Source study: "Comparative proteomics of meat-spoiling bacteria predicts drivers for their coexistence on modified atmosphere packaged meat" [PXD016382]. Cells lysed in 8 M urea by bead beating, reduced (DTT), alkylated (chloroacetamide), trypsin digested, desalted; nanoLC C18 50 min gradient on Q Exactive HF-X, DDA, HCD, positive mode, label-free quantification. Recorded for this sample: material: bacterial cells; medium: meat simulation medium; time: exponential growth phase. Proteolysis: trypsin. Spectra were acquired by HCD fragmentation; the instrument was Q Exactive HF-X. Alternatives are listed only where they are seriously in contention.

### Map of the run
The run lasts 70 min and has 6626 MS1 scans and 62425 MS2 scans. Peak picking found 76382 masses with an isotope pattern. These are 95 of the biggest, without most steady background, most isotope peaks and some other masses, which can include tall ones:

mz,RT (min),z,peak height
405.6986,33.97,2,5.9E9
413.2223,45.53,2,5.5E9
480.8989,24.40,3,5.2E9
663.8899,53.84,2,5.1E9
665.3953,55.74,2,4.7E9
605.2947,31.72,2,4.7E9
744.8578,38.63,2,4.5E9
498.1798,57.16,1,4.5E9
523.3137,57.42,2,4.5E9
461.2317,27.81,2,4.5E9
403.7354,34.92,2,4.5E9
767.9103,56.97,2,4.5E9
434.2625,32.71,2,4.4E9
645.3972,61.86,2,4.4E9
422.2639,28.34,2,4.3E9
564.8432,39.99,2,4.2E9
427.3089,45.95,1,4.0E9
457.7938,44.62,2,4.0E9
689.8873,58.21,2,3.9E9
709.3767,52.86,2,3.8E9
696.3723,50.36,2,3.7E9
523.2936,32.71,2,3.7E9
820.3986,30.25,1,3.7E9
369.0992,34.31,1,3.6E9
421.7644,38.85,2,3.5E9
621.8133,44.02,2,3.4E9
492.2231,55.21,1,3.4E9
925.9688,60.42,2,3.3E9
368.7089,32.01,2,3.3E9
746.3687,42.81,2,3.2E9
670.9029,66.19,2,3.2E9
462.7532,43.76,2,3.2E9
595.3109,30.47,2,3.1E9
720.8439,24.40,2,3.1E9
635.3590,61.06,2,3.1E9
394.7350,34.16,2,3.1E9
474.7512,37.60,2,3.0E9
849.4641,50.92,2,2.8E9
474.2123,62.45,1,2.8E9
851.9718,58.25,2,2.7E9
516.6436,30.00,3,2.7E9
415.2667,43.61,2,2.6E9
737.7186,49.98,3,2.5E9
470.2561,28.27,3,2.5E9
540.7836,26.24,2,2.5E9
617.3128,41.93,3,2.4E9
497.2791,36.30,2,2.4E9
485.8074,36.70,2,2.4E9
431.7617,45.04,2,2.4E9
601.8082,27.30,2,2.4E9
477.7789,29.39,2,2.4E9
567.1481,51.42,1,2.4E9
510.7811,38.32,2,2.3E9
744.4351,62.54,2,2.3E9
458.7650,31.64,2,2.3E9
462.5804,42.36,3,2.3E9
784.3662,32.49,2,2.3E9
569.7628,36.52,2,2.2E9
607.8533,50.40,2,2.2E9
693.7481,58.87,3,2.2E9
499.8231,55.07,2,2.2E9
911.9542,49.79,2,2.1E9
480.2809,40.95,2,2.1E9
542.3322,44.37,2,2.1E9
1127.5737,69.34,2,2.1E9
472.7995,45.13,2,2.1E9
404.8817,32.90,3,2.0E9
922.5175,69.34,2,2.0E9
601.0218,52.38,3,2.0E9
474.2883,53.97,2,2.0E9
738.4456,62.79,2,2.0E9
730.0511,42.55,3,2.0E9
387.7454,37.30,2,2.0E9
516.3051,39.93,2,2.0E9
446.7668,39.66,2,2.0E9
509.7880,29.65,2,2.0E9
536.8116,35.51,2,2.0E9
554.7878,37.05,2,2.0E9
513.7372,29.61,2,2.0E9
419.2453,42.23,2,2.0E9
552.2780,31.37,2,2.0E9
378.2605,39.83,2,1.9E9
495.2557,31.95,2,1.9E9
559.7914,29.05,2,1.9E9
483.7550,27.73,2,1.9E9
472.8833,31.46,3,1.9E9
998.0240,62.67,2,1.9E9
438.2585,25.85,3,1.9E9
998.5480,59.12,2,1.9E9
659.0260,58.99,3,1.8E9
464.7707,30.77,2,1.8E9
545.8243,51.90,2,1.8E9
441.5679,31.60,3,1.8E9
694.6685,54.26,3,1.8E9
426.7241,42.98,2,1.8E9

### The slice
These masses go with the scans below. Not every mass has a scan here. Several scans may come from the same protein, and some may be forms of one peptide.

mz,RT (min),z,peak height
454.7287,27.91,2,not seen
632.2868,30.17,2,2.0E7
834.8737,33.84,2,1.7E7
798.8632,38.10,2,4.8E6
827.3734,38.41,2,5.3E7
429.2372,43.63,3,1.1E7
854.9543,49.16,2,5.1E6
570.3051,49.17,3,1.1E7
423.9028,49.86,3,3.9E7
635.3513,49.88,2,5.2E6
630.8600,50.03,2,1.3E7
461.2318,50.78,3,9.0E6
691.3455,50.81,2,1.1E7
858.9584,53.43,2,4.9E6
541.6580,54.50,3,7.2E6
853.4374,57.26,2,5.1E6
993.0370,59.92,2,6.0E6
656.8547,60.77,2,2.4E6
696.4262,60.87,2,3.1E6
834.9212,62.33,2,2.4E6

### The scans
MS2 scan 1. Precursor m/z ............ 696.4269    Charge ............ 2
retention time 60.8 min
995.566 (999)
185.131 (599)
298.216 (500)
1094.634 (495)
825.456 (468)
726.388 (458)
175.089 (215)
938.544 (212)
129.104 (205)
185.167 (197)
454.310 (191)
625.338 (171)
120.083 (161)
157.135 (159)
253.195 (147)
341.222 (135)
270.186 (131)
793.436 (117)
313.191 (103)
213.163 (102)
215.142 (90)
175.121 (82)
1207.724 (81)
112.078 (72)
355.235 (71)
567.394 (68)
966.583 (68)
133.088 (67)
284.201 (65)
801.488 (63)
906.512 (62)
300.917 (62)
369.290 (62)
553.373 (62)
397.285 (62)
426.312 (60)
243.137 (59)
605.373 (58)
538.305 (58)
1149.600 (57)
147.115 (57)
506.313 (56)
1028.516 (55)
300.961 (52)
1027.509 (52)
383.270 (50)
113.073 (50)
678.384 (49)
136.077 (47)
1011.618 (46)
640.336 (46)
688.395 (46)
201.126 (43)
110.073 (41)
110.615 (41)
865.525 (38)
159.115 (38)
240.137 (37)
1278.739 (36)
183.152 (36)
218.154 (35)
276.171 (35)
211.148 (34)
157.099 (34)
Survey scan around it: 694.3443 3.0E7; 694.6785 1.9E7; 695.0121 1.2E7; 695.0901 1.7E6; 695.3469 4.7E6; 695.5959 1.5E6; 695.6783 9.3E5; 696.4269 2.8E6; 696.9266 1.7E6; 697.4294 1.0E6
Candidates, best first:
1) IAIVGLVTSYVTR [99%]
Protein: Metallophosphoesterase (RAK27_02670, A0AAW9JPP7)
Interpreted peaks: 175.121 = y1+; 276.171 = y2+; 538.305 = y4+; 625.338 = y5+; 726.388 = y6+; 825.456 = y7+; 938.544 = y8+; 995.566 = y9+; 1094.634 = y10+; 1207.724 = y11+; 185.131 = b2+; 298.216 = b3+; 397.285 = b4+; 454.310 = b5+; 567.394 = b6+; 157.135 = a2+; 369.290 = a4+; 426.312 = a5+; 129.104 = internal-VG-CO; 157.099 = internal-VG; 185.167 = internal-IV-CO; 201.126 = internal-VT; 213.163 = internal-IV; 270.186 = internal-IVG; 284.201 = internal-AIV; 341.222 = internal-AIVG; 383.270 = internal-IVGL; 136.077 = imm Y

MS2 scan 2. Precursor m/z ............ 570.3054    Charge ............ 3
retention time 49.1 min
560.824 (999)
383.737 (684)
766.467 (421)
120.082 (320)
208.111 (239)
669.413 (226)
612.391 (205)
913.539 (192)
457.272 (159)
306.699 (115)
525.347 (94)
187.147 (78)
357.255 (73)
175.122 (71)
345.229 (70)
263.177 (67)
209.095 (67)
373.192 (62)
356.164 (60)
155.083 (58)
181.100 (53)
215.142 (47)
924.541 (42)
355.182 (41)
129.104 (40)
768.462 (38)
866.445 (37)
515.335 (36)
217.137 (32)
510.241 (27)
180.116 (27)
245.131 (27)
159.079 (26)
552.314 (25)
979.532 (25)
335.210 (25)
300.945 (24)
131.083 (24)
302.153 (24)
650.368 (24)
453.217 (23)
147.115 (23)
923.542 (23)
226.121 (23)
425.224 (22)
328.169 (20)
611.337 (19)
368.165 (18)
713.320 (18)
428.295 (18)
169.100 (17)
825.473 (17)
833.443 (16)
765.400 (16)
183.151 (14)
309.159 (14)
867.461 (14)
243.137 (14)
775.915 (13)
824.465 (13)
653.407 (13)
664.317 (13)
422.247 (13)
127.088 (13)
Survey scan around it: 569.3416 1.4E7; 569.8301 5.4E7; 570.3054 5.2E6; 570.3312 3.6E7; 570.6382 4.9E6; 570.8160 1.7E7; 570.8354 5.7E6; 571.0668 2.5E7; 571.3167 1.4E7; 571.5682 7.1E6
Candidates, best first:
1) ASDTLELLTDSPYKR [90%]
Protein: Histidine phosphatase family protein (RAK27_09675, A0AAW9K9I2)
Interpreted peaks: 175.122 = y1+; 650.368 = y5+; 765.400 = y6+; 866.445 = y7+; 979.532 = y8+; 611.337 = y10++; 775.915 = y13++; 159.079 = b2+; 131.083 = a2+

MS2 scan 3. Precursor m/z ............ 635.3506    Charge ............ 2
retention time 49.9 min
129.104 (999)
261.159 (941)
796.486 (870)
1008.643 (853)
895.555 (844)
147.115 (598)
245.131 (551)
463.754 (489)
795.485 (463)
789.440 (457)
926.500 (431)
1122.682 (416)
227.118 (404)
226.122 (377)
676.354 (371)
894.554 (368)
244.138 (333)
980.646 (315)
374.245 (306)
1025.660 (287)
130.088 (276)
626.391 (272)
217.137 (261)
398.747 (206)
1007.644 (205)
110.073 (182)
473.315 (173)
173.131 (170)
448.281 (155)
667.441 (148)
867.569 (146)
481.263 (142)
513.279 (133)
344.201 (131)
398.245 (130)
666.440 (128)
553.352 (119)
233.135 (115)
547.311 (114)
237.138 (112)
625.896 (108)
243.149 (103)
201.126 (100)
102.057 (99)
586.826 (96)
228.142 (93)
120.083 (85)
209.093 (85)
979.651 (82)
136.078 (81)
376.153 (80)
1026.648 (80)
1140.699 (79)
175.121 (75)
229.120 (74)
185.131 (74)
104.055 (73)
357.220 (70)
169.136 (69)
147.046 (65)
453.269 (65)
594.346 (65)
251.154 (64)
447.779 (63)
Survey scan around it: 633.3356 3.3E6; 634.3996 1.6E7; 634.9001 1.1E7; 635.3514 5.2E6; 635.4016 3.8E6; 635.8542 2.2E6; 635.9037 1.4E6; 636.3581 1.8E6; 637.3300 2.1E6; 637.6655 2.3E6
Candidates, best first:
1) PFVHIEMLAGR [99%]
Protein: 2-hydroxymuconate tautomerase (RAK27_09540, A0AAW9K2D1)
Interpreted peaks: 175.121 = y1+; 547.311 = y5+; 676.354 = y6+; 789.440 = y7+; 926.500 = y8+; 463.754 = y8++; 586.826 = y10++; 245.131 = b2+; 344.201 = b3+; 481.263 = b4+; 594.346 = b5+; 227.118 = b2-H2O+; 217.137 = a2+; 453.269 = a4+; 102.057 = imm E; 104.055 = imm M; 110.073 = imm H; 120.083 = imm F
Likely interfering peptide: SRPVLLEVLNK, charge 2, m/z 634.40; its peaks: 147.115 = y1+; 261.159 = y2+; 374.245 = y3+; 473.315 = y4+; 553.352 = b5+; 666.440 = b6+; 795.485 = b7+; 894.554 = b8+; 1007.644 = b9+

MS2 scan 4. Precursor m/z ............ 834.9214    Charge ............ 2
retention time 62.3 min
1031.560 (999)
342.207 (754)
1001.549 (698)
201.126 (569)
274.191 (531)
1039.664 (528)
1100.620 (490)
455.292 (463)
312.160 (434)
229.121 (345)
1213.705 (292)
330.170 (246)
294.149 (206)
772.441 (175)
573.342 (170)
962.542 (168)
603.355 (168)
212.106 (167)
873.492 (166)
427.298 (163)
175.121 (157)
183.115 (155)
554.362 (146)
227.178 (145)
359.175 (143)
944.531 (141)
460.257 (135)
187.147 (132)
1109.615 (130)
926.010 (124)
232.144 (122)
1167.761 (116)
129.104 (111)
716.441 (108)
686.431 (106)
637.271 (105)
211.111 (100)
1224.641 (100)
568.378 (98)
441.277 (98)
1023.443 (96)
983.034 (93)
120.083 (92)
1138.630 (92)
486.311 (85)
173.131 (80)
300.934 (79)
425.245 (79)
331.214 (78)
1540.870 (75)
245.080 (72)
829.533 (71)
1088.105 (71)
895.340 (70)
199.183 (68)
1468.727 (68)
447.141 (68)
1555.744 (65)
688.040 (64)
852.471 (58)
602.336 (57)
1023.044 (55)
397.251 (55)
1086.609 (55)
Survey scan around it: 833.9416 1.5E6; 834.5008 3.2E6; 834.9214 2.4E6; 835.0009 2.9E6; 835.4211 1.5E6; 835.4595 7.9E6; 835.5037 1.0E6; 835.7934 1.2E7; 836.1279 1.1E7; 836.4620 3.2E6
Candidates, best first:
1) ISDEDFEFILEVGR [90%]
2) ISEDDFEFILEVGR [10%]
These differ by one swap of neighbours.
Protein: NAD(P)H-dependent oxidoreductase (RAK27_10800, A0AAW9K641)
Interpreted peaks (best match): 175.121 = y1+; 232.144 = y2+; 331.214 = y3+; 460.257 = y4+; 573.342 = y5+; 686.431 = y6+; 962.542 = y8+; 1109.615 = y9+; 1224.641 = y10+; 1468.727 = y12+; 1555.744 = y13+; 201.126 = b2+; 944.531 = y8-H2O+; 183.115 = b2-H2O+; 173.131 = a2+; 120.083 = imm F
Likely interfering peptide: IDLIIVGATGLNAIER, charge 2, m/z 834.50; its peaks: 229.121 = b2+; 342.207 = b3+; 455.292 = b4+; 568.378 = b5+; 602.336 = y5+; 772.441 = y7+; 873.492 = y8+; 1001.549 = y10+; 1100.620 = y11+; 1213.705 = y12+

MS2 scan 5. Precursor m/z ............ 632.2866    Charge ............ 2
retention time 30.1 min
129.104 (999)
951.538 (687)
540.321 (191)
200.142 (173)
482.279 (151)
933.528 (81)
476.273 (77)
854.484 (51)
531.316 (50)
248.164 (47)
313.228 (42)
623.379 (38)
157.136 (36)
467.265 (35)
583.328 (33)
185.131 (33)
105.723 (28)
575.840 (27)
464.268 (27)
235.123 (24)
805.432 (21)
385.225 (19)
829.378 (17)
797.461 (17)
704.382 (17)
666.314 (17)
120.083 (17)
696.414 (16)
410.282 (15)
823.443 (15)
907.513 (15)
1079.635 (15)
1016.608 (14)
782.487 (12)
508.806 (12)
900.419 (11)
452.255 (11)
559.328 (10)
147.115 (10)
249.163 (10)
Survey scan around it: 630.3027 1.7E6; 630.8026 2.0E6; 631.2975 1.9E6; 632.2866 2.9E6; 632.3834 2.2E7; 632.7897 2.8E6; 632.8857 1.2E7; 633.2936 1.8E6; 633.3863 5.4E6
Candidates, best first:
1) FSEAYSSTSER [90%]
Protein: Histidine phosphatase family protein (RAK27_09675, A0AAW9K9I2)
Interpreted peaks: 666.314 = y6+; 829.378 = y7+; 900.419 = y8+; 120.083 = imm F

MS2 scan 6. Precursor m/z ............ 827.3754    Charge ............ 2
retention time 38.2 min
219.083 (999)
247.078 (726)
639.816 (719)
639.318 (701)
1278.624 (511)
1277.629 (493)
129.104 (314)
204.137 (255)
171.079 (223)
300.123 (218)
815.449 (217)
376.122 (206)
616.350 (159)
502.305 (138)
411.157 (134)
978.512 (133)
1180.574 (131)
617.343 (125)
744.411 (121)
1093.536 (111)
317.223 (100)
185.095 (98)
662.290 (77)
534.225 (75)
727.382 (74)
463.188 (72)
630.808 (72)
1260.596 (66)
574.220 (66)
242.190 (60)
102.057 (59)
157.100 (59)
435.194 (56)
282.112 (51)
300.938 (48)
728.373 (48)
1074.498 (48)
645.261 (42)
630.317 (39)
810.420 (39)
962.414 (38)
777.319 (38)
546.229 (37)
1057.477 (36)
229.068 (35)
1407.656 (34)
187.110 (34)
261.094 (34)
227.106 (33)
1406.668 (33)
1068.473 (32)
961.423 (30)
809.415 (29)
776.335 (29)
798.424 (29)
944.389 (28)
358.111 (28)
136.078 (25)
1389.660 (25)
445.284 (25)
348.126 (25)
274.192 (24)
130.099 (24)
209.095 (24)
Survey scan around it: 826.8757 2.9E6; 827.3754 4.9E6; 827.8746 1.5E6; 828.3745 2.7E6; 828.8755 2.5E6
Candidates, best first:
1) DMEPSDYAQNGQLKG isolated at M+1 [99%]
Protein: 2-hydroxymuconate tautomerase (RAK27_09540, A0AAW9K2D1)
Interpreted peaks: 204.137 = y2+; 317.223 = y3+; 445.284 = y4+; 502.305 = y5+; 616.350 = y6+; 744.411 = y7+; 815.449 = y8+; 978.512 = y9+; 1093.536 = y10+; 1180.574 = y11+; 1277.629 = y12+; 639.318 = y12++; 1406.668 = y13+; 247.078 = b2+; 376.122 = b3+; 187.110 = y2-NH3+; 727.382 = y7-NH3+; 798.424 = y8-NH3+; 1260.596 = y12-NH3+; 630.317 = y12-H2O++; 630.808 = y12-NH3++; 229.068 = b2-H2O+; 358.111 = b3-H2O+; 219.083 = a2+; 348.126 = a3+; 157.100 = internal-PS-CO; 185.095 = internal-PS; 209.095 = internal-EP-H2O; 227.106 = internal-EP; 242.190 = internal-LK; 261.094 = internal-ME; 282.112 = internal-PSD-H2O; 300.123 = internal-PSD; 463.188 = internal-PSDY; 534.225 = internal-PSDYA; 662.290 = internal-PSDYAQ; 102.057 = imm E; 136.078 = imm Y; 639.816 = y12++ isotope; 1278.624 = y12+ isotope

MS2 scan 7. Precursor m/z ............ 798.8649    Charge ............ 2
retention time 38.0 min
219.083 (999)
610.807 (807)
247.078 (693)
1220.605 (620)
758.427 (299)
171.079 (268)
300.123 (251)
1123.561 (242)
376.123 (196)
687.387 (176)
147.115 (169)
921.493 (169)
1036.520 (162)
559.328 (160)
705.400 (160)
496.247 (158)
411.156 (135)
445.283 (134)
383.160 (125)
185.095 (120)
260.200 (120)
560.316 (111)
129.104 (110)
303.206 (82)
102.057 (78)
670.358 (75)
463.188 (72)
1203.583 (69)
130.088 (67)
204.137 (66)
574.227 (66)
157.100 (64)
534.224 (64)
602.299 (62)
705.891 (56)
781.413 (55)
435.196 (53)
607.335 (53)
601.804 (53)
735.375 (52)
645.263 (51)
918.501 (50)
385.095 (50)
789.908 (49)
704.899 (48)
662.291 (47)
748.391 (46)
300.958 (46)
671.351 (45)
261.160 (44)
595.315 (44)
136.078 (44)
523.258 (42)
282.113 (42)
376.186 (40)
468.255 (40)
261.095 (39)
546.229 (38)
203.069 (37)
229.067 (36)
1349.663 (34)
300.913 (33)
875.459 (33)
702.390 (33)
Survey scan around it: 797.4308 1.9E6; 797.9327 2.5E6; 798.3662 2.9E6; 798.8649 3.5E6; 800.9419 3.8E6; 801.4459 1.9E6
Candidates, best first:
1) DMEPSDYAQNGQLK isolated at M+1 [99%]
Protein: 2-hydroxymuconate tautomerase (RAK27_09540, A0AAW9K2D1)
Interpreted peaks: 147.115 = y1+; 260.200 = y2+; 445.283 = y4+; 559.328 = y5+; 687.387 = y6+; 758.427 = y7+; 921.493 = y8+; 1036.520 = y9+; 1123.561 = y10+; 1220.605 = y11+; 610.807 = y11++; 1349.663 = y12+; 247.078 = b2+; 376.123 = b3+; 129.104 = y1-H2O+; 130.088 = y1-NH3+; 670.358 = y6-NH3+; 1203.583 = y11-NH3+; 601.804 = y11-H2O++; 602.299 = y11-NH3++; 229.067 = b2-H2O+; 219.083 = a2+; 157.100 = internal-PS-CO; 185.095 = internal-PS; 203.069 = internal-SD; 261.095 = internal-ME; 282.113 = internal-PSD-H2O; 300.123 = internal-PSD; 463.188 = internal-PSDY; 534.224 = internal-PSDYA; 662.291 = internal-PSDYAQ; 102.057 = imm E; 136.078 = imm Y

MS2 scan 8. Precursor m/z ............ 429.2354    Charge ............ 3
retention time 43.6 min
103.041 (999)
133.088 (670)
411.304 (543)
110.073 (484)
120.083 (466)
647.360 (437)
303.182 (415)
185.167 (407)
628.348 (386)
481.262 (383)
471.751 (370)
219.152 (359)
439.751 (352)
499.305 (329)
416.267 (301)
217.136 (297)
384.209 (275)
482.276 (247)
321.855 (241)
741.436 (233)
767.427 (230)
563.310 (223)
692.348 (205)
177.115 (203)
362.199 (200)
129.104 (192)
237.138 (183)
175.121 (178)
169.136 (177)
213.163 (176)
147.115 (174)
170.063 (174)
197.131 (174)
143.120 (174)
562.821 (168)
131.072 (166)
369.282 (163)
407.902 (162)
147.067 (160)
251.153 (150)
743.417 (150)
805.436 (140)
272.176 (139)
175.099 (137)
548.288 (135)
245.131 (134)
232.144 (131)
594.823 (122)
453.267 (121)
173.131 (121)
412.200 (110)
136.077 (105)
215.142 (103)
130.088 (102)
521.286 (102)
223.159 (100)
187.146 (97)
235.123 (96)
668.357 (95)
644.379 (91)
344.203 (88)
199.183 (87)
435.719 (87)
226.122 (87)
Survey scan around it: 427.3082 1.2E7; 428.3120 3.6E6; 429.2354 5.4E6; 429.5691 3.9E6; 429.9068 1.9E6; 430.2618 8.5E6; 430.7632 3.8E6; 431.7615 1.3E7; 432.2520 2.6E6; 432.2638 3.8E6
Compared with scan 3, the neutral mass is about 16.00 Da heavier. Shared peaks include that scan's b2+, b3+, b4+ and y1+. Moved by the same mass, divided by the ion's charge: that scan's y5+ to 563.310, y6+ to 692.348, y7+ to 805.436, y8++ to 471.751, y10++ to 594.823.
Candidates, best first:
1) PFVHIEM[Oxidation]LAGR [99%]
Protein: 2-hydroxymuconate tautomerase (RAK27_09540, A0AAW9K2D1)
Interpreted peaks: 175.121 = y1+; 232.144 = y2+; 303.182 = y3+; 416.267 = y4+; 563.310 = y5+; 692.348 = y6+; 805.436 = y7+; 471.751 = y8++; 521.286 = y9++; 594.823 = y10++; 245.131 = b2+; 344.203 = b3+; 481.262 = b4+; 362.199 = b6++; 435.719 = b7++; 499.305 = y5-CH4SO+; 628.348 = y6-CH4SO+; 741.436 = y7-CH4SO+; 439.751 = y8-CH4SO++; 562.821 = y10-CH4SO++; 217.136 = a2+; 453.267 = a4+; 407.902 = precursor-CH4SO+++; 384.209 = internal-FVH; 110.073 = imm H; 120.083 = imm F

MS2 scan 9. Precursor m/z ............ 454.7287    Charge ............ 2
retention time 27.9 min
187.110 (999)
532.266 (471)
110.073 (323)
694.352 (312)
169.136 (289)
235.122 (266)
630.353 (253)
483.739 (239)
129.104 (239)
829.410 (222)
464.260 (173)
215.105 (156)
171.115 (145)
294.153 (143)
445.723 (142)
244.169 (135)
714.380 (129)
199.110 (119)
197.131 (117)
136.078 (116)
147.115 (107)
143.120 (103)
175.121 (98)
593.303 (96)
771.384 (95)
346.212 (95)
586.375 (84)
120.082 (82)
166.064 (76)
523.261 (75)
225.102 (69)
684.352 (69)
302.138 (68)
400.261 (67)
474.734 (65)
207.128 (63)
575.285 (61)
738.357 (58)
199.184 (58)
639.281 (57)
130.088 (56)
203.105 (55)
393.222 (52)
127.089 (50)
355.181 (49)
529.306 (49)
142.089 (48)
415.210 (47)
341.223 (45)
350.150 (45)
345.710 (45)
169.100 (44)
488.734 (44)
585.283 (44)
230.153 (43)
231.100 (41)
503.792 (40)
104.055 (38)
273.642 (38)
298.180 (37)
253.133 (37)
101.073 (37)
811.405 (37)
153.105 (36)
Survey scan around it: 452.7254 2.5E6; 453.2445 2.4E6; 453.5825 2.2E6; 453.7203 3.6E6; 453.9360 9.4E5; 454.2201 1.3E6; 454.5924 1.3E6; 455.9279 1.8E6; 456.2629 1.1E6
Candidates, best first:
1) DVTEAVM[Oxidation]K [99%]
Protein: 2-hydroxymuconate tautomerase (RAK27_09540, A0AAW9K2D1)
Interpreted peaks: 147.115 = y1+; 294.153 = y2+; 393.222 = y3+; 464.260 = y4+; 593.303 = y5+; 694.352 = y6+; 215.105 = b2+; 129.104 = y1-H2O+; 130.088 = y1-NH3+; 230.153 = y2-CH4SO+; 400.261 = y4-CH4SO+; 529.306 = y5-CH4SO+; 630.353 = y6-CH4SO+; 187.110 = a2+; 445.723 = precursor-H2O++; 302.138 = internal-TEA; 104.055 = imm M

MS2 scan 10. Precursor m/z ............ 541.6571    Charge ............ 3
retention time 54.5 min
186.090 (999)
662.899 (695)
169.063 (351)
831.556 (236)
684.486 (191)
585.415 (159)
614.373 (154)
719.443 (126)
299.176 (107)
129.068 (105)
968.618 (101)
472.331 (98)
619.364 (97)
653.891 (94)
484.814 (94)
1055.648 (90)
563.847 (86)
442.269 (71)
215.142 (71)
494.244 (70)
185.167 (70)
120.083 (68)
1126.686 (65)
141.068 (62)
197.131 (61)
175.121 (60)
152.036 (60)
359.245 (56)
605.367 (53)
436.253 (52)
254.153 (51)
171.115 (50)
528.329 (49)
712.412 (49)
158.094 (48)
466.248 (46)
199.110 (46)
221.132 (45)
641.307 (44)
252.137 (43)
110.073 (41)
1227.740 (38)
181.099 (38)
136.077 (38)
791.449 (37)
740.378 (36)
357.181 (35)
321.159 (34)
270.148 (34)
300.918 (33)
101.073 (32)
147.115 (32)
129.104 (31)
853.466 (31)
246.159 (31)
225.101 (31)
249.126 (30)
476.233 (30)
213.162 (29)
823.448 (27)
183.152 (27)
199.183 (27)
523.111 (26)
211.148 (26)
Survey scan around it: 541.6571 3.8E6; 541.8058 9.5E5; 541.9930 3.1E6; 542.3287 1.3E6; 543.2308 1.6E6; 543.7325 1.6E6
Candidates, best first:
1) GQLPTASHFVIILAR [99%]
Protein: NAD(P)H-dependent oxidoreductase (RAK27_10800, A0AAW9K641)
Interpreted peaks: 175.121 = y1+; 246.159 = y2+; 359.245 = y3+; 472.331 = y4+; 585.415 = y5+; 684.486 = y6+; 831.556 = y7+; 968.618 = y8+; 484.814 = y8++; 1055.648 = y9+; 528.329 = y9++; 1126.686 = y10+; 563.847 = y10++; 1227.740 = y11+; 614.373 = y11++; 662.899 = y12++; 442.269 = y12+++; 719.443 = y13++; 186.090 = b2+; 299.176 = b3+; 605.367 = y11-H2O++; 653.891 = y12-H2O++; 169.063 = b2-NH3+; 158.094 = a2+; 171.115 = internal-PT-CO; 181.099 = internal-PT-H2O; 183.152 = internal-LP-CO; 185.167 = internal-VI-CO; 199.110 = internal-PT; 211.148 = internal-LP; 213.162 = internal-VI; 225.101 = internal-SH; 252.137 = internal-PTA-H2O; 270.148 = internal-PTA; 357.181 = internal-PTAS; 494.244 = internal-PTASH; 101.073 = imm Q; 110.073 = imm H; 120.083 = imm F

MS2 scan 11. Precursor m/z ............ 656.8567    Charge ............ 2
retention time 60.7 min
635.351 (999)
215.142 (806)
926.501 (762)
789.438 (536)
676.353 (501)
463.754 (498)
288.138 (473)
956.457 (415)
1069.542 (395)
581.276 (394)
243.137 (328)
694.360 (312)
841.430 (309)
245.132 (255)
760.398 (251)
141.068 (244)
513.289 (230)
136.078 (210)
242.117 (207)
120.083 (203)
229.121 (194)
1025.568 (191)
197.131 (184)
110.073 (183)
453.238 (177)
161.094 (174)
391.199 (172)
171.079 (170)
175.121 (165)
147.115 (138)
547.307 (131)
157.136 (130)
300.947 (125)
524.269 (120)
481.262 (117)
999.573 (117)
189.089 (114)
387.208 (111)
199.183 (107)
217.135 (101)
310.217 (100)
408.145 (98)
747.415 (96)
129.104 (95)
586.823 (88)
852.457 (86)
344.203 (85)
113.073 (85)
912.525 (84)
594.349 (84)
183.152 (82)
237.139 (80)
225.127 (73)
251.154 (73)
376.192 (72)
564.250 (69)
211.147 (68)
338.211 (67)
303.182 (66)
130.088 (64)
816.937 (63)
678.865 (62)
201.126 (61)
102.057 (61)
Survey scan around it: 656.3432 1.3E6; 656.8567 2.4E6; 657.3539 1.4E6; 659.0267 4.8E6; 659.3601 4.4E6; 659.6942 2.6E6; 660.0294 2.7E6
Compared with scan 3, this peptide measures about 43.01 Da heavier. Recurring here: that scan's y1+, y5+, y6+, y7+, y8+, y8++ and y10++. Shifted by that mass: scan 3's b2+ to 288.138, b3+ to 387.208, b4+ to 524.269.
Candidates, best first:
1) [Carbamyl]-PFVHIEMLAGR [80%]
2) another sequence or form [20%]
Protein: 2-hydroxymuconate tautomerase (RAK27_09540, A0AAW9K2D1), if the peptide is right
Interpreted peaks: 175.121 = y1+; 303.182 = y3+; 547.307 = y5+; 676.353 = y6+; 789.438 = y7+; 926.501 = y8+; 463.754 = y8++; 1025.568 = y9+; 513.289 = y9++; 586.823 = y10++; 141.068 = b1+; 288.138 = b2+; 387.208 = b3+; 524.269 = b4+; 113.073 = a1+; 102.057 = imm E; 110.073 = imm H; 120.083 = imm F

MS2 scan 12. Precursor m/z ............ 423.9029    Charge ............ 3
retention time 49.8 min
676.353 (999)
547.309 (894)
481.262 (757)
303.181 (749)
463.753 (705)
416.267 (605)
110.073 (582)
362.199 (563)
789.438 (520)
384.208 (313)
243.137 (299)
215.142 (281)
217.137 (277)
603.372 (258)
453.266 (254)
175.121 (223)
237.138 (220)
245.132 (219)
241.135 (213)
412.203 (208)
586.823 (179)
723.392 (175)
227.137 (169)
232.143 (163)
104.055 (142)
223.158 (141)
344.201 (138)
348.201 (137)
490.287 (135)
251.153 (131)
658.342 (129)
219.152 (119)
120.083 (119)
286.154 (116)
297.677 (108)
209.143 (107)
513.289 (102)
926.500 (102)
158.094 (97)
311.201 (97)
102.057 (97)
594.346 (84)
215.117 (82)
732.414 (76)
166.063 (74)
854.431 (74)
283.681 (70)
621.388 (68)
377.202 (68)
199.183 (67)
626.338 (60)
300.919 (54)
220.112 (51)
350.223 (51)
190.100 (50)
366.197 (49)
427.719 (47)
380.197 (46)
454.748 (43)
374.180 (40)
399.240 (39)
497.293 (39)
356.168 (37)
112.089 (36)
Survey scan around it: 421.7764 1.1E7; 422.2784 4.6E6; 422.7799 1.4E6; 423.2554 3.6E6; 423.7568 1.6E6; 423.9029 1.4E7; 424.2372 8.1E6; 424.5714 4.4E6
The same neutral mass as scan 3, in a different charge state and at about the same time. Shared peaks include scan 3's b5+, y1+, y5+, y6+, y7+, y8+, y8++ and y10++.
Candidates, best first:
1) PFVHIEMLAGR [99%]
Protein: 2-hydroxymuconate tautomerase (RAK27_09540, A0AAW9K2D1)
Interpreted peaks: 175.121 = y1+; 232.143 = y2+; 303.181 = y3+; 416.267 = y4+; 547.309 = y5+; 676.353 = y6+; 789.438 = y7+; 926.500 = y8+; 463.753 = y8++; 513.289 = y9++; 586.823 = y10++; 245.132 = b2+; 344.201 = b3+; 481.262 = b4+; 241.135 = b4++; 594.346 = b5+; 297.677 = b5++; 723.392 = b6+; 362.199 = b6++; 854.431 = b7+; 427.719 = b7++; 158.094 = y1-NH3+; 215.117 = y2-NH3+; 286.154 = y3-NH3+; 399.240 = y4-NH3+; 658.342 = y6-H2O+; 454.748 = y8-H2O++; 217.137 = a2+; 453.266 = a4+; 209.143 = internal-VH-CO; 215.142 = internal-IE-CO; 223.158 = internal-HI-CO; 237.138 = internal-VH; 243.137 = internal-IE; 251.153 = internal-HI; 350.223 = internal-VHI; 356.168 = internal-IEM-H2O; 374.180 = internal-IEM; 380.197 = internal-HIE; 384.208 = internal-FVH; 497.293 = internal-FVHI; 102.057 = imm E; 104.055 = imm M; 110.073 = imm H; 112.089 = imm R-NH3; 120.083 = imm F

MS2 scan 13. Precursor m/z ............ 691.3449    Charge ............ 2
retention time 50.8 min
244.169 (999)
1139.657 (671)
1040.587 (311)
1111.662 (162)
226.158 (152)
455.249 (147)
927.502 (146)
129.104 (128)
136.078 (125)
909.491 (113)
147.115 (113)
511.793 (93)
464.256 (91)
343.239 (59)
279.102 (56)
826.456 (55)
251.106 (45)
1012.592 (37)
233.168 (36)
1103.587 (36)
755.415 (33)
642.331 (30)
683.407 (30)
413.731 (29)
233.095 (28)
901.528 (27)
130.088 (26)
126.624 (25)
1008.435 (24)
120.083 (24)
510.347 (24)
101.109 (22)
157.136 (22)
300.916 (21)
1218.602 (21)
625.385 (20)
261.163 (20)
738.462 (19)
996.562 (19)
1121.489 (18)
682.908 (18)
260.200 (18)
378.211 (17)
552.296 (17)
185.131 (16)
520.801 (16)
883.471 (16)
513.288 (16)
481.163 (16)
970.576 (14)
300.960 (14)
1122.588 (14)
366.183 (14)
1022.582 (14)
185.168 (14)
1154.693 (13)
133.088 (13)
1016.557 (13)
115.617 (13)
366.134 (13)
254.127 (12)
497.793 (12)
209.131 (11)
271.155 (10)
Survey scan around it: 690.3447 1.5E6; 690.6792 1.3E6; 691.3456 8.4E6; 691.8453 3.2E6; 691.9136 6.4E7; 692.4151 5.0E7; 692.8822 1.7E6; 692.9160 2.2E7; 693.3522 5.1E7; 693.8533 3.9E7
Candidates, best first:
1) YDSDYIDHLLK [90%]
Protein: NAD(P)H-dependent oxidoreductase (RAK27_10800, A0AAW9K641)
Interpreted peaks: 147.115 = y1+; 260.200 = y2+; 510.347 = y4+; 738.462 = y6+; 901.528 = y7+; 1016.557 = y8+; 1103.587 = y9+; 552.296 = y9++; 279.102 = b2+; 366.134 = b3+; 481.163 = b4+; 129.104 = y1-H2O+; 130.088 = y1-NH3+; 251.106 = a2+; 101.109 = imm K; 136.078 = imm Y

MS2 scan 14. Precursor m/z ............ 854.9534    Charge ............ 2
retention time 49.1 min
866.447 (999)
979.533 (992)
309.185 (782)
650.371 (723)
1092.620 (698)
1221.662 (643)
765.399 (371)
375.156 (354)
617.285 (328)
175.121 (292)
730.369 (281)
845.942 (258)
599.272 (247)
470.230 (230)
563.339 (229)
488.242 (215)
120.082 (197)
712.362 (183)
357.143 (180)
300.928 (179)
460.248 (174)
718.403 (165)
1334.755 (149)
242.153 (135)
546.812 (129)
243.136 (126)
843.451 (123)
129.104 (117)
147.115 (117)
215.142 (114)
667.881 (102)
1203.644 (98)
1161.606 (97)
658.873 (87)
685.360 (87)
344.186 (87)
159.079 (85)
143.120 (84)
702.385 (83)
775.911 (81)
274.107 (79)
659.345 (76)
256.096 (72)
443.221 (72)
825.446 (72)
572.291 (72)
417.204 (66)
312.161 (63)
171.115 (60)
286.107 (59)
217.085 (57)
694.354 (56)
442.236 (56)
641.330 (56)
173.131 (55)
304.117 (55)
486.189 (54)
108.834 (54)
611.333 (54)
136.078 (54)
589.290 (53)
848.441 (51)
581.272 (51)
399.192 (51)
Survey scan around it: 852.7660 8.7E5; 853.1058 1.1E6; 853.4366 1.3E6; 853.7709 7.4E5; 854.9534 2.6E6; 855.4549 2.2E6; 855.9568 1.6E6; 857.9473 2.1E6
Same neutral mass as scan 2, in a different charge state and at about the same time. The peaks in common include that scan's b2+, y1+, y5+, y6+, y7+, y8+, y10++ and y13++.
Candidates, best first:
1) ASDTLELLTDSPYKR [99%]
Protein: Histidine phosphatase family protein (RAK27_09675, A0AAW9K9I2)
Interpreted peaks: 175.121 = y1+; 563.339 = y4+; 650.371 = y5+; 765.399 = y6+; 866.447 = y7+; 979.533 = y8+; 1092.620 = y9+; 546.812 = y9++; 1221.662 = y10+; 611.333 = y10++; 1334.755 = y11+; 667.881 = y11++; 718.403 = y12++; 775.911 = y13++; 159.079 = b2+; 274.107 = b3+; 375.156 = b4+; 488.242 = b5+; 617.285 = b6+; 730.369 = b7+; 843.451 = b8+; 848.441 = y7-H2O+; 1203.644 = y10-H2O+; 658.873 = y11-H2O++; 256.096 = b3-H2O+; 357.143 = b4-H2O+; 470.230 = b5-H2O+; 599.272 = b6-H2O+; 712.362 = b7-H2O+; 825.446 = b8-H2O+; 460.248 = a5+; 589.290 = a6+; 845.942 = precursor-H2O++; 215.142 = internal-TL; 217.085 = internal-DT; 243.136 = internal-LE; 286.107 = internal-SDT-H2O; 304.117 = internal-SDT; 344.186 = internal-TLE; 417.204 = internal-SDTL; 136.078 = imm Y

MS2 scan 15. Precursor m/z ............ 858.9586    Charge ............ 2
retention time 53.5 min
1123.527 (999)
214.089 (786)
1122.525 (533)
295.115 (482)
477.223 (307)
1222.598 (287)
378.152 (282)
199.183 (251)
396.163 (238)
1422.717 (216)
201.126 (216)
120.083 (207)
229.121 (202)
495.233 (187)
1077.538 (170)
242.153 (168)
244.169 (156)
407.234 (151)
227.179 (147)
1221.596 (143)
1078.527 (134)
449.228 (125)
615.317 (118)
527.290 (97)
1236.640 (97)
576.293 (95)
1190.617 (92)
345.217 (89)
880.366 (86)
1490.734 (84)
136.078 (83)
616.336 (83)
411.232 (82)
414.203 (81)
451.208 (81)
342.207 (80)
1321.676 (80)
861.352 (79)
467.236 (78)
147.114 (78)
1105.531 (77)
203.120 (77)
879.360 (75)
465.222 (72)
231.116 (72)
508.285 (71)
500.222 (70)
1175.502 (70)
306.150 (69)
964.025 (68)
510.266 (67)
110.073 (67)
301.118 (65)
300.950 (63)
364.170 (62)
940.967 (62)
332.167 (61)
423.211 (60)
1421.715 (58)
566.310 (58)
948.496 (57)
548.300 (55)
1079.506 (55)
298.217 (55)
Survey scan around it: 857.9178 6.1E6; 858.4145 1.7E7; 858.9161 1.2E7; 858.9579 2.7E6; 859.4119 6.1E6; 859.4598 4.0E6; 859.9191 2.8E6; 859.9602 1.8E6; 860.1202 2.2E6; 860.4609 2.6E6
Candidates, best first:
1) LIDNAIEEIQLTGC[Carbamidomethyl]K [90%]
Protein: Prephenate dehydratase (pheA, A0AAW9K2I3)
Interpreted peaks: 147.114 = y1+; 364.170 = y3+; 465.222 = y4+; 948.496 = y8+; 1077.538 = y9+; 1190.617 = y10+; 1490.734 = y13+; 227.179 = b2+; 342.207 = b3+; 527.290 = b5+; 510.266 = b5-NH3+; 199.183 = a2+

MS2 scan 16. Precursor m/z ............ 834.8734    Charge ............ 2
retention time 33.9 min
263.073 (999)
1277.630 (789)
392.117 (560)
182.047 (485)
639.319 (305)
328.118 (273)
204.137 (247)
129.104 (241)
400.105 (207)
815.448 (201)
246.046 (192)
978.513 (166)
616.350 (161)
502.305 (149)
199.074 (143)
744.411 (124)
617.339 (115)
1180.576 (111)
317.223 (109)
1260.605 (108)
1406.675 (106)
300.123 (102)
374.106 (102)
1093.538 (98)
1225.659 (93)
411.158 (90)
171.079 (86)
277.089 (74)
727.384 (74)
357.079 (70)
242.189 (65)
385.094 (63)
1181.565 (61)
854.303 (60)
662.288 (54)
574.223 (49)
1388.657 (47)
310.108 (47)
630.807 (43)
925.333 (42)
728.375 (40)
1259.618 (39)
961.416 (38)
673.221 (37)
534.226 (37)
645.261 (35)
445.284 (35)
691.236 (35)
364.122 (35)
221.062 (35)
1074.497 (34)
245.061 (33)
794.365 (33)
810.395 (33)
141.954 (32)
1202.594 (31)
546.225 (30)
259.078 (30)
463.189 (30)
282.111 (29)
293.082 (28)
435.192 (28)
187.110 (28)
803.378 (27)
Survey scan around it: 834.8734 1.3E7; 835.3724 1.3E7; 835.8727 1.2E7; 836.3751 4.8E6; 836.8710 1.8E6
Candidates, best first:
1) DM[Oxidation]EPSDYAQNGQLKG [99%]
Protein: 2-hydroxymuconate tautomerase (RAK27_09540, A0AAW9K2D1)
Interpreted peaks: 204.137 = y2+; 317.223 = y3+; 445.284 = y4+; 502.305 = y5+; 616.350 = y6+; 744.411 = y7+; 815.448 = y8+; 978.513 = y9+; 1093.538 = y10+; 1180.576 = y11+; 1277.630 = y12+; 639.319 = y12++; 1406.675 = y13+; 263.073 = b2+; 392.117 = b3+; 691.236 = b6+; 854.303 = b7+; 925.333 = b8+; 187.110 = y2-NH3+; 727.384 = y7-NH3+; 1259.618 = y12-H2O+; 1260.605 = y12-NH3+; 630.807 = y12-NH3++; 1388.657 = y13-H2O+; 199.074 = b2-CH4SO+; 245.061 = b2-H2O+; 328.118 = b3-CH4SO+; 374.106 = b3-H2O+; 673.221 = b6-H2O+; 364.122 = a3+; 242.189 = internal-LK; 259.078 = internal-M[Oxidation]E-H2O; 277.089 = internal-M[Oxidation]E; 282.111 = internal-PSD-H2O; 300.123 = internal-PSD; 463.189 = internal-PSDY; 534.226 = internal-PSDYA; 662.288 = internal-PSDYAQ

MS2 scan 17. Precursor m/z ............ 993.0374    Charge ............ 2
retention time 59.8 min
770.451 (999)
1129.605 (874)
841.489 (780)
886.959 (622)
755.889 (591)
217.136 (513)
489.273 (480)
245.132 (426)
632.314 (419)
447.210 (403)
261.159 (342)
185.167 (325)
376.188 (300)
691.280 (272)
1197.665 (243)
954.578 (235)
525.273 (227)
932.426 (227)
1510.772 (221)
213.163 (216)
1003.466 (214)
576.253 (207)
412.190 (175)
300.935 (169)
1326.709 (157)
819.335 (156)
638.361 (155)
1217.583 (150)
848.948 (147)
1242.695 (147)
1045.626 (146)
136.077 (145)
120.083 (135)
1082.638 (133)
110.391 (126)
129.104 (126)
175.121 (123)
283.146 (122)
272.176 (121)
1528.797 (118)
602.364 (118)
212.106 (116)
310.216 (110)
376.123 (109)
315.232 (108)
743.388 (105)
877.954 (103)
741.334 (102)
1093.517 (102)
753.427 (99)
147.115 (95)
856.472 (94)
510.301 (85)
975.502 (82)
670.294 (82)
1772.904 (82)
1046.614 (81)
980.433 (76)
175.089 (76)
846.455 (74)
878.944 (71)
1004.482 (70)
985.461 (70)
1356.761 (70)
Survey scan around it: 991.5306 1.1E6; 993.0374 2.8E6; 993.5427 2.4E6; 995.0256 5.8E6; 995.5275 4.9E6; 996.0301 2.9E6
Candidates, best first:
1) AFPNAELIPSVTIPDC[Carbamidomethyl]IK [90%]
Protein: Prephenate dehydratase (pheA, A0AAW9K2I3)
Interpreted peaks: 147.115 = y1+; 632.314 = y5+; 846.455 = y7+; 1129.605 = y10+; 1242.695 = y11+; 743.388 = b7+; 856.472 = b8+; 129.104 = y1-H2O+; 120.083 = imm F

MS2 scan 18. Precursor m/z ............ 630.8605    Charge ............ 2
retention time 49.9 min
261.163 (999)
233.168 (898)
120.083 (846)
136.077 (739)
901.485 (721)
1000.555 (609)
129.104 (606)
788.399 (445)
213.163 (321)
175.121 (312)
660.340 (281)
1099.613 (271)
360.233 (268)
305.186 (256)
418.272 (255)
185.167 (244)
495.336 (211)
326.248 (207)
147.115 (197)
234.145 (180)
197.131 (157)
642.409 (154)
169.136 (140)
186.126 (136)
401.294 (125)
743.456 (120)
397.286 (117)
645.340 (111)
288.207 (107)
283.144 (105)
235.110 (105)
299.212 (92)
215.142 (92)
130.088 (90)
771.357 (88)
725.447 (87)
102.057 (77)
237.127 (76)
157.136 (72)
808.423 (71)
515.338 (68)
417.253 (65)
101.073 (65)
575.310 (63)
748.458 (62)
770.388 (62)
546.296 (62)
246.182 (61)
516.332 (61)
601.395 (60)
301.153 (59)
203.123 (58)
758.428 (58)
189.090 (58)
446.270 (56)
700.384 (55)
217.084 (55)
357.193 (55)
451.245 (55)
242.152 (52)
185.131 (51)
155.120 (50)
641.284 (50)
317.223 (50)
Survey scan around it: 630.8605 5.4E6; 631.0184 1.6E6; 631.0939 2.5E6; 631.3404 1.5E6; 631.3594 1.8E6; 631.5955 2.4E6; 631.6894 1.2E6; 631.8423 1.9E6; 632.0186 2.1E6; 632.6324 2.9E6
Candidates, best first:
1) FLVLQNEEIR [99%]
Protein: NAD(P)H-dependent oxidoreductase (RAK27_10800, A0AAW9K641)
Interpreted peaks: 175.121 = y1+; 288.207 = y2+; 417.253 = y3+; 546.296 = y4+; 660.340 = y5+; 788.399 = y6+; 901.485 = y7+; 451.245 = y7++; 1000.555 = y8+; 261.163 = b2+; 360.233 = b3+; 770.388 = y6-H2O+; 233.168 = a2+; 185.167 = internal-LV-CO; 213.163 = internal-LV; 242.152 = internal-LQ; 326.248 = internal-LVL; 101.073 = imm Q; 102.057 = imm E; 120.083 = imm F
Likely interfering peptide: KGIPVFTYSEDGKPVTNLEEAVK, charge 4, m/z 631.09; its peaks: 147.115 = y1+; 186.126 = b2+; 246.182 = y2+; 299.212 = b3+; 317.223 = y3+; 446.270 = y4+; 495.336 = b5+; 575.310 = y5+; 642.409 = b6+; 743.456 = b7+; 1099.613 = y10+

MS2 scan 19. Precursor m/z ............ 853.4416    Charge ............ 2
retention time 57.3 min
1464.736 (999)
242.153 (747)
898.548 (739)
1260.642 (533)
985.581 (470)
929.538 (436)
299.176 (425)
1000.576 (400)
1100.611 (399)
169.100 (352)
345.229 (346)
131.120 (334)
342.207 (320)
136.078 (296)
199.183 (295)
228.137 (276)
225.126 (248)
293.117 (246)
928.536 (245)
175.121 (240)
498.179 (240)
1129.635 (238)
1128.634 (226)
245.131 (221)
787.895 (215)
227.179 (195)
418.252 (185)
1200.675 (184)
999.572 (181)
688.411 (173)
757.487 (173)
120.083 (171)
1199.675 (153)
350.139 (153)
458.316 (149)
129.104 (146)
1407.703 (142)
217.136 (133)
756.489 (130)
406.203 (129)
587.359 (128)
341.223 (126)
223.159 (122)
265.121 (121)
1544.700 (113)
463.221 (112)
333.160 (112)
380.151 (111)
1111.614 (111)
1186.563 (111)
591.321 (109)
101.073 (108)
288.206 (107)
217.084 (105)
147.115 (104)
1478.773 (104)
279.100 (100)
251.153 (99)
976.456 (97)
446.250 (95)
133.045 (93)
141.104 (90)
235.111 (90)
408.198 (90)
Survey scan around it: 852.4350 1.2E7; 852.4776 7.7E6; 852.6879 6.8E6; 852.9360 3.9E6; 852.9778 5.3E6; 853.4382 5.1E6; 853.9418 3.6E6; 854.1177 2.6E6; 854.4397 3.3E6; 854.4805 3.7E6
Candidates, best first:
1) IQGFC[Carbamidomethyl]DSPLTEIGIR [99%]
Protein: Histidine phosphatase family protein (RAK27_09675, A0AAW9K9I2)
Interpreted peaks: 175.121 = y1+; 288.206 = y2+; 345.229 = y3+; 458.316 = y4+; 587.359 = y5+; 688.411 = y6+; 898.548 = y8+; 985.581 = y9+; 1100.611 = y10+; 1260.642 = y11+; 1407.703 = y12+; 1464.736 = y13+; 242.153 = b2+; 299.176 = b3+; 446.250 = b4+; 787.895 = y14-H2O++; 225.126 = b2-NH3+; 418.252 = a4+; 333.160 = internal-QGF; 101.073 = imm Q; 120.083 = imm F; 133.045 = imm C(cam)

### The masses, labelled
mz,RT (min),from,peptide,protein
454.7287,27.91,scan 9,DVTEAVM[Oxidation]K,2-hydroxymuconate tautomerase (A0AAW9K2D1)
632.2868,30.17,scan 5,FSEAYSSTSER,Histidine phosphatase family protein (A0AAW9K9I2)
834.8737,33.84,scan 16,DM[Oxidation]EPSDYAQNGQLKG,2-hydroxymuconate tautomerase (A0AAW9K2D1)
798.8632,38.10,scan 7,DMEPSDYAQNGQLK isolated at M+1,2-hydroxymuconate tautomerase (A0AAW9K2D1)
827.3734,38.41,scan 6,DMEPSDYAQNGQLKG isolated at M+1,2-hydroxymuconate tautomerase (A0AAW9K2D1)
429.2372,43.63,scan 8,PFVHIEM[Oxidation]LAGR,2-hydroxymuconate tautomerase (A0AAW9K2D1)
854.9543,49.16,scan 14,ASDTLELLTDSPYKR,Histidine phosphatase family protein (A0AAW9K9I2)
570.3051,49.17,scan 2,ASDTLELLTDSPYKR,Histidine phosphatase family protein (A0AAW9K9I2)
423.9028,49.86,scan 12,PFVHIEMLAGR,2-hydroxymuconate tautomerase (A0AAW9K2D1)
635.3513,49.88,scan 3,PFVHIEMLAGR,2-hydroxymuconate tautomerase (A0AAW9K2D1)
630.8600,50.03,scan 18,FLVLQNEEIR,NAD(P)H-dependent oxidoreductase (A0AAW9K641)
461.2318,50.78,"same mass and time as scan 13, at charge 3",YDSDYIDHLLK,NAD(P)H-dependent oxidoreductase (A0AAW9K641)
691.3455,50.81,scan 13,YDSDYIDHLLK,NAD(P)H-dependent oxidoreductase (A0AAW9K641)
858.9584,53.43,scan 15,LIDNAIEEIQLTGC[Carbamidomethyl]K,pheA
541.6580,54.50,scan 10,GQLPTASHFVIILAR,NAD(P)H-dependent oxidoreductase (A0AAW9K641)
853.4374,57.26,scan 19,IQGFC[Carbamidomethyl]DSPLTEIGIR,Histidine phosphatase family protein (A0AAW9K9I2)
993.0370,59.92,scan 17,AFPNAELIPSVTIPDC[Carbamidomethyl]IK,pheA
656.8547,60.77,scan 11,[Carbamyl]-PFVHIEMLAGR (uncertain),"2-hydroxymuconate tautomerase (A0AAW9K2D1), if the peptide is right"
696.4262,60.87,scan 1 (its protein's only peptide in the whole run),IAIVGLVTSYVTR,Metallophosphoesterase (A0AAW9JPP7) (rests on one peptide)
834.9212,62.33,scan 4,ISDEDFEFILEVGR,NAD(P)H-dependent oxidoreductase (A0AAW9K641)

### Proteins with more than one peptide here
- Scans 2, 5, 14 and 19: 3 peptides of Histidine phosphatase family protein (RAK27_09675, A0AAW9K9I2). These scans cover residues 20-34 and 50-75 of its 192 residues.
- Scans 3, 6, 7, 8, 9, 12 and 16: 4 peptides of 2-hydroxymuconate tautomerase (RAK27_09540, A0AAW9K2D1). These scans cover residues 2-12, 23-30 and 45-59 of its 59 residues. Scan 11 may belong here too.
- Scans 4, 10, 13 and 18: 4 peptides of NAD(P)H-dependent oxidoreductase (RAK27_10800, A0AAW9K641). These scans cover residues 29-42, 55-64, 76-90 and 95-105 of its 223 residues.
- Scans 15 and 17: 2 peptides of Prephenate dehydratase (pheA, A0AAW9K2I3). These scans cover residues 20-37 and 253-267 of its 282 residues.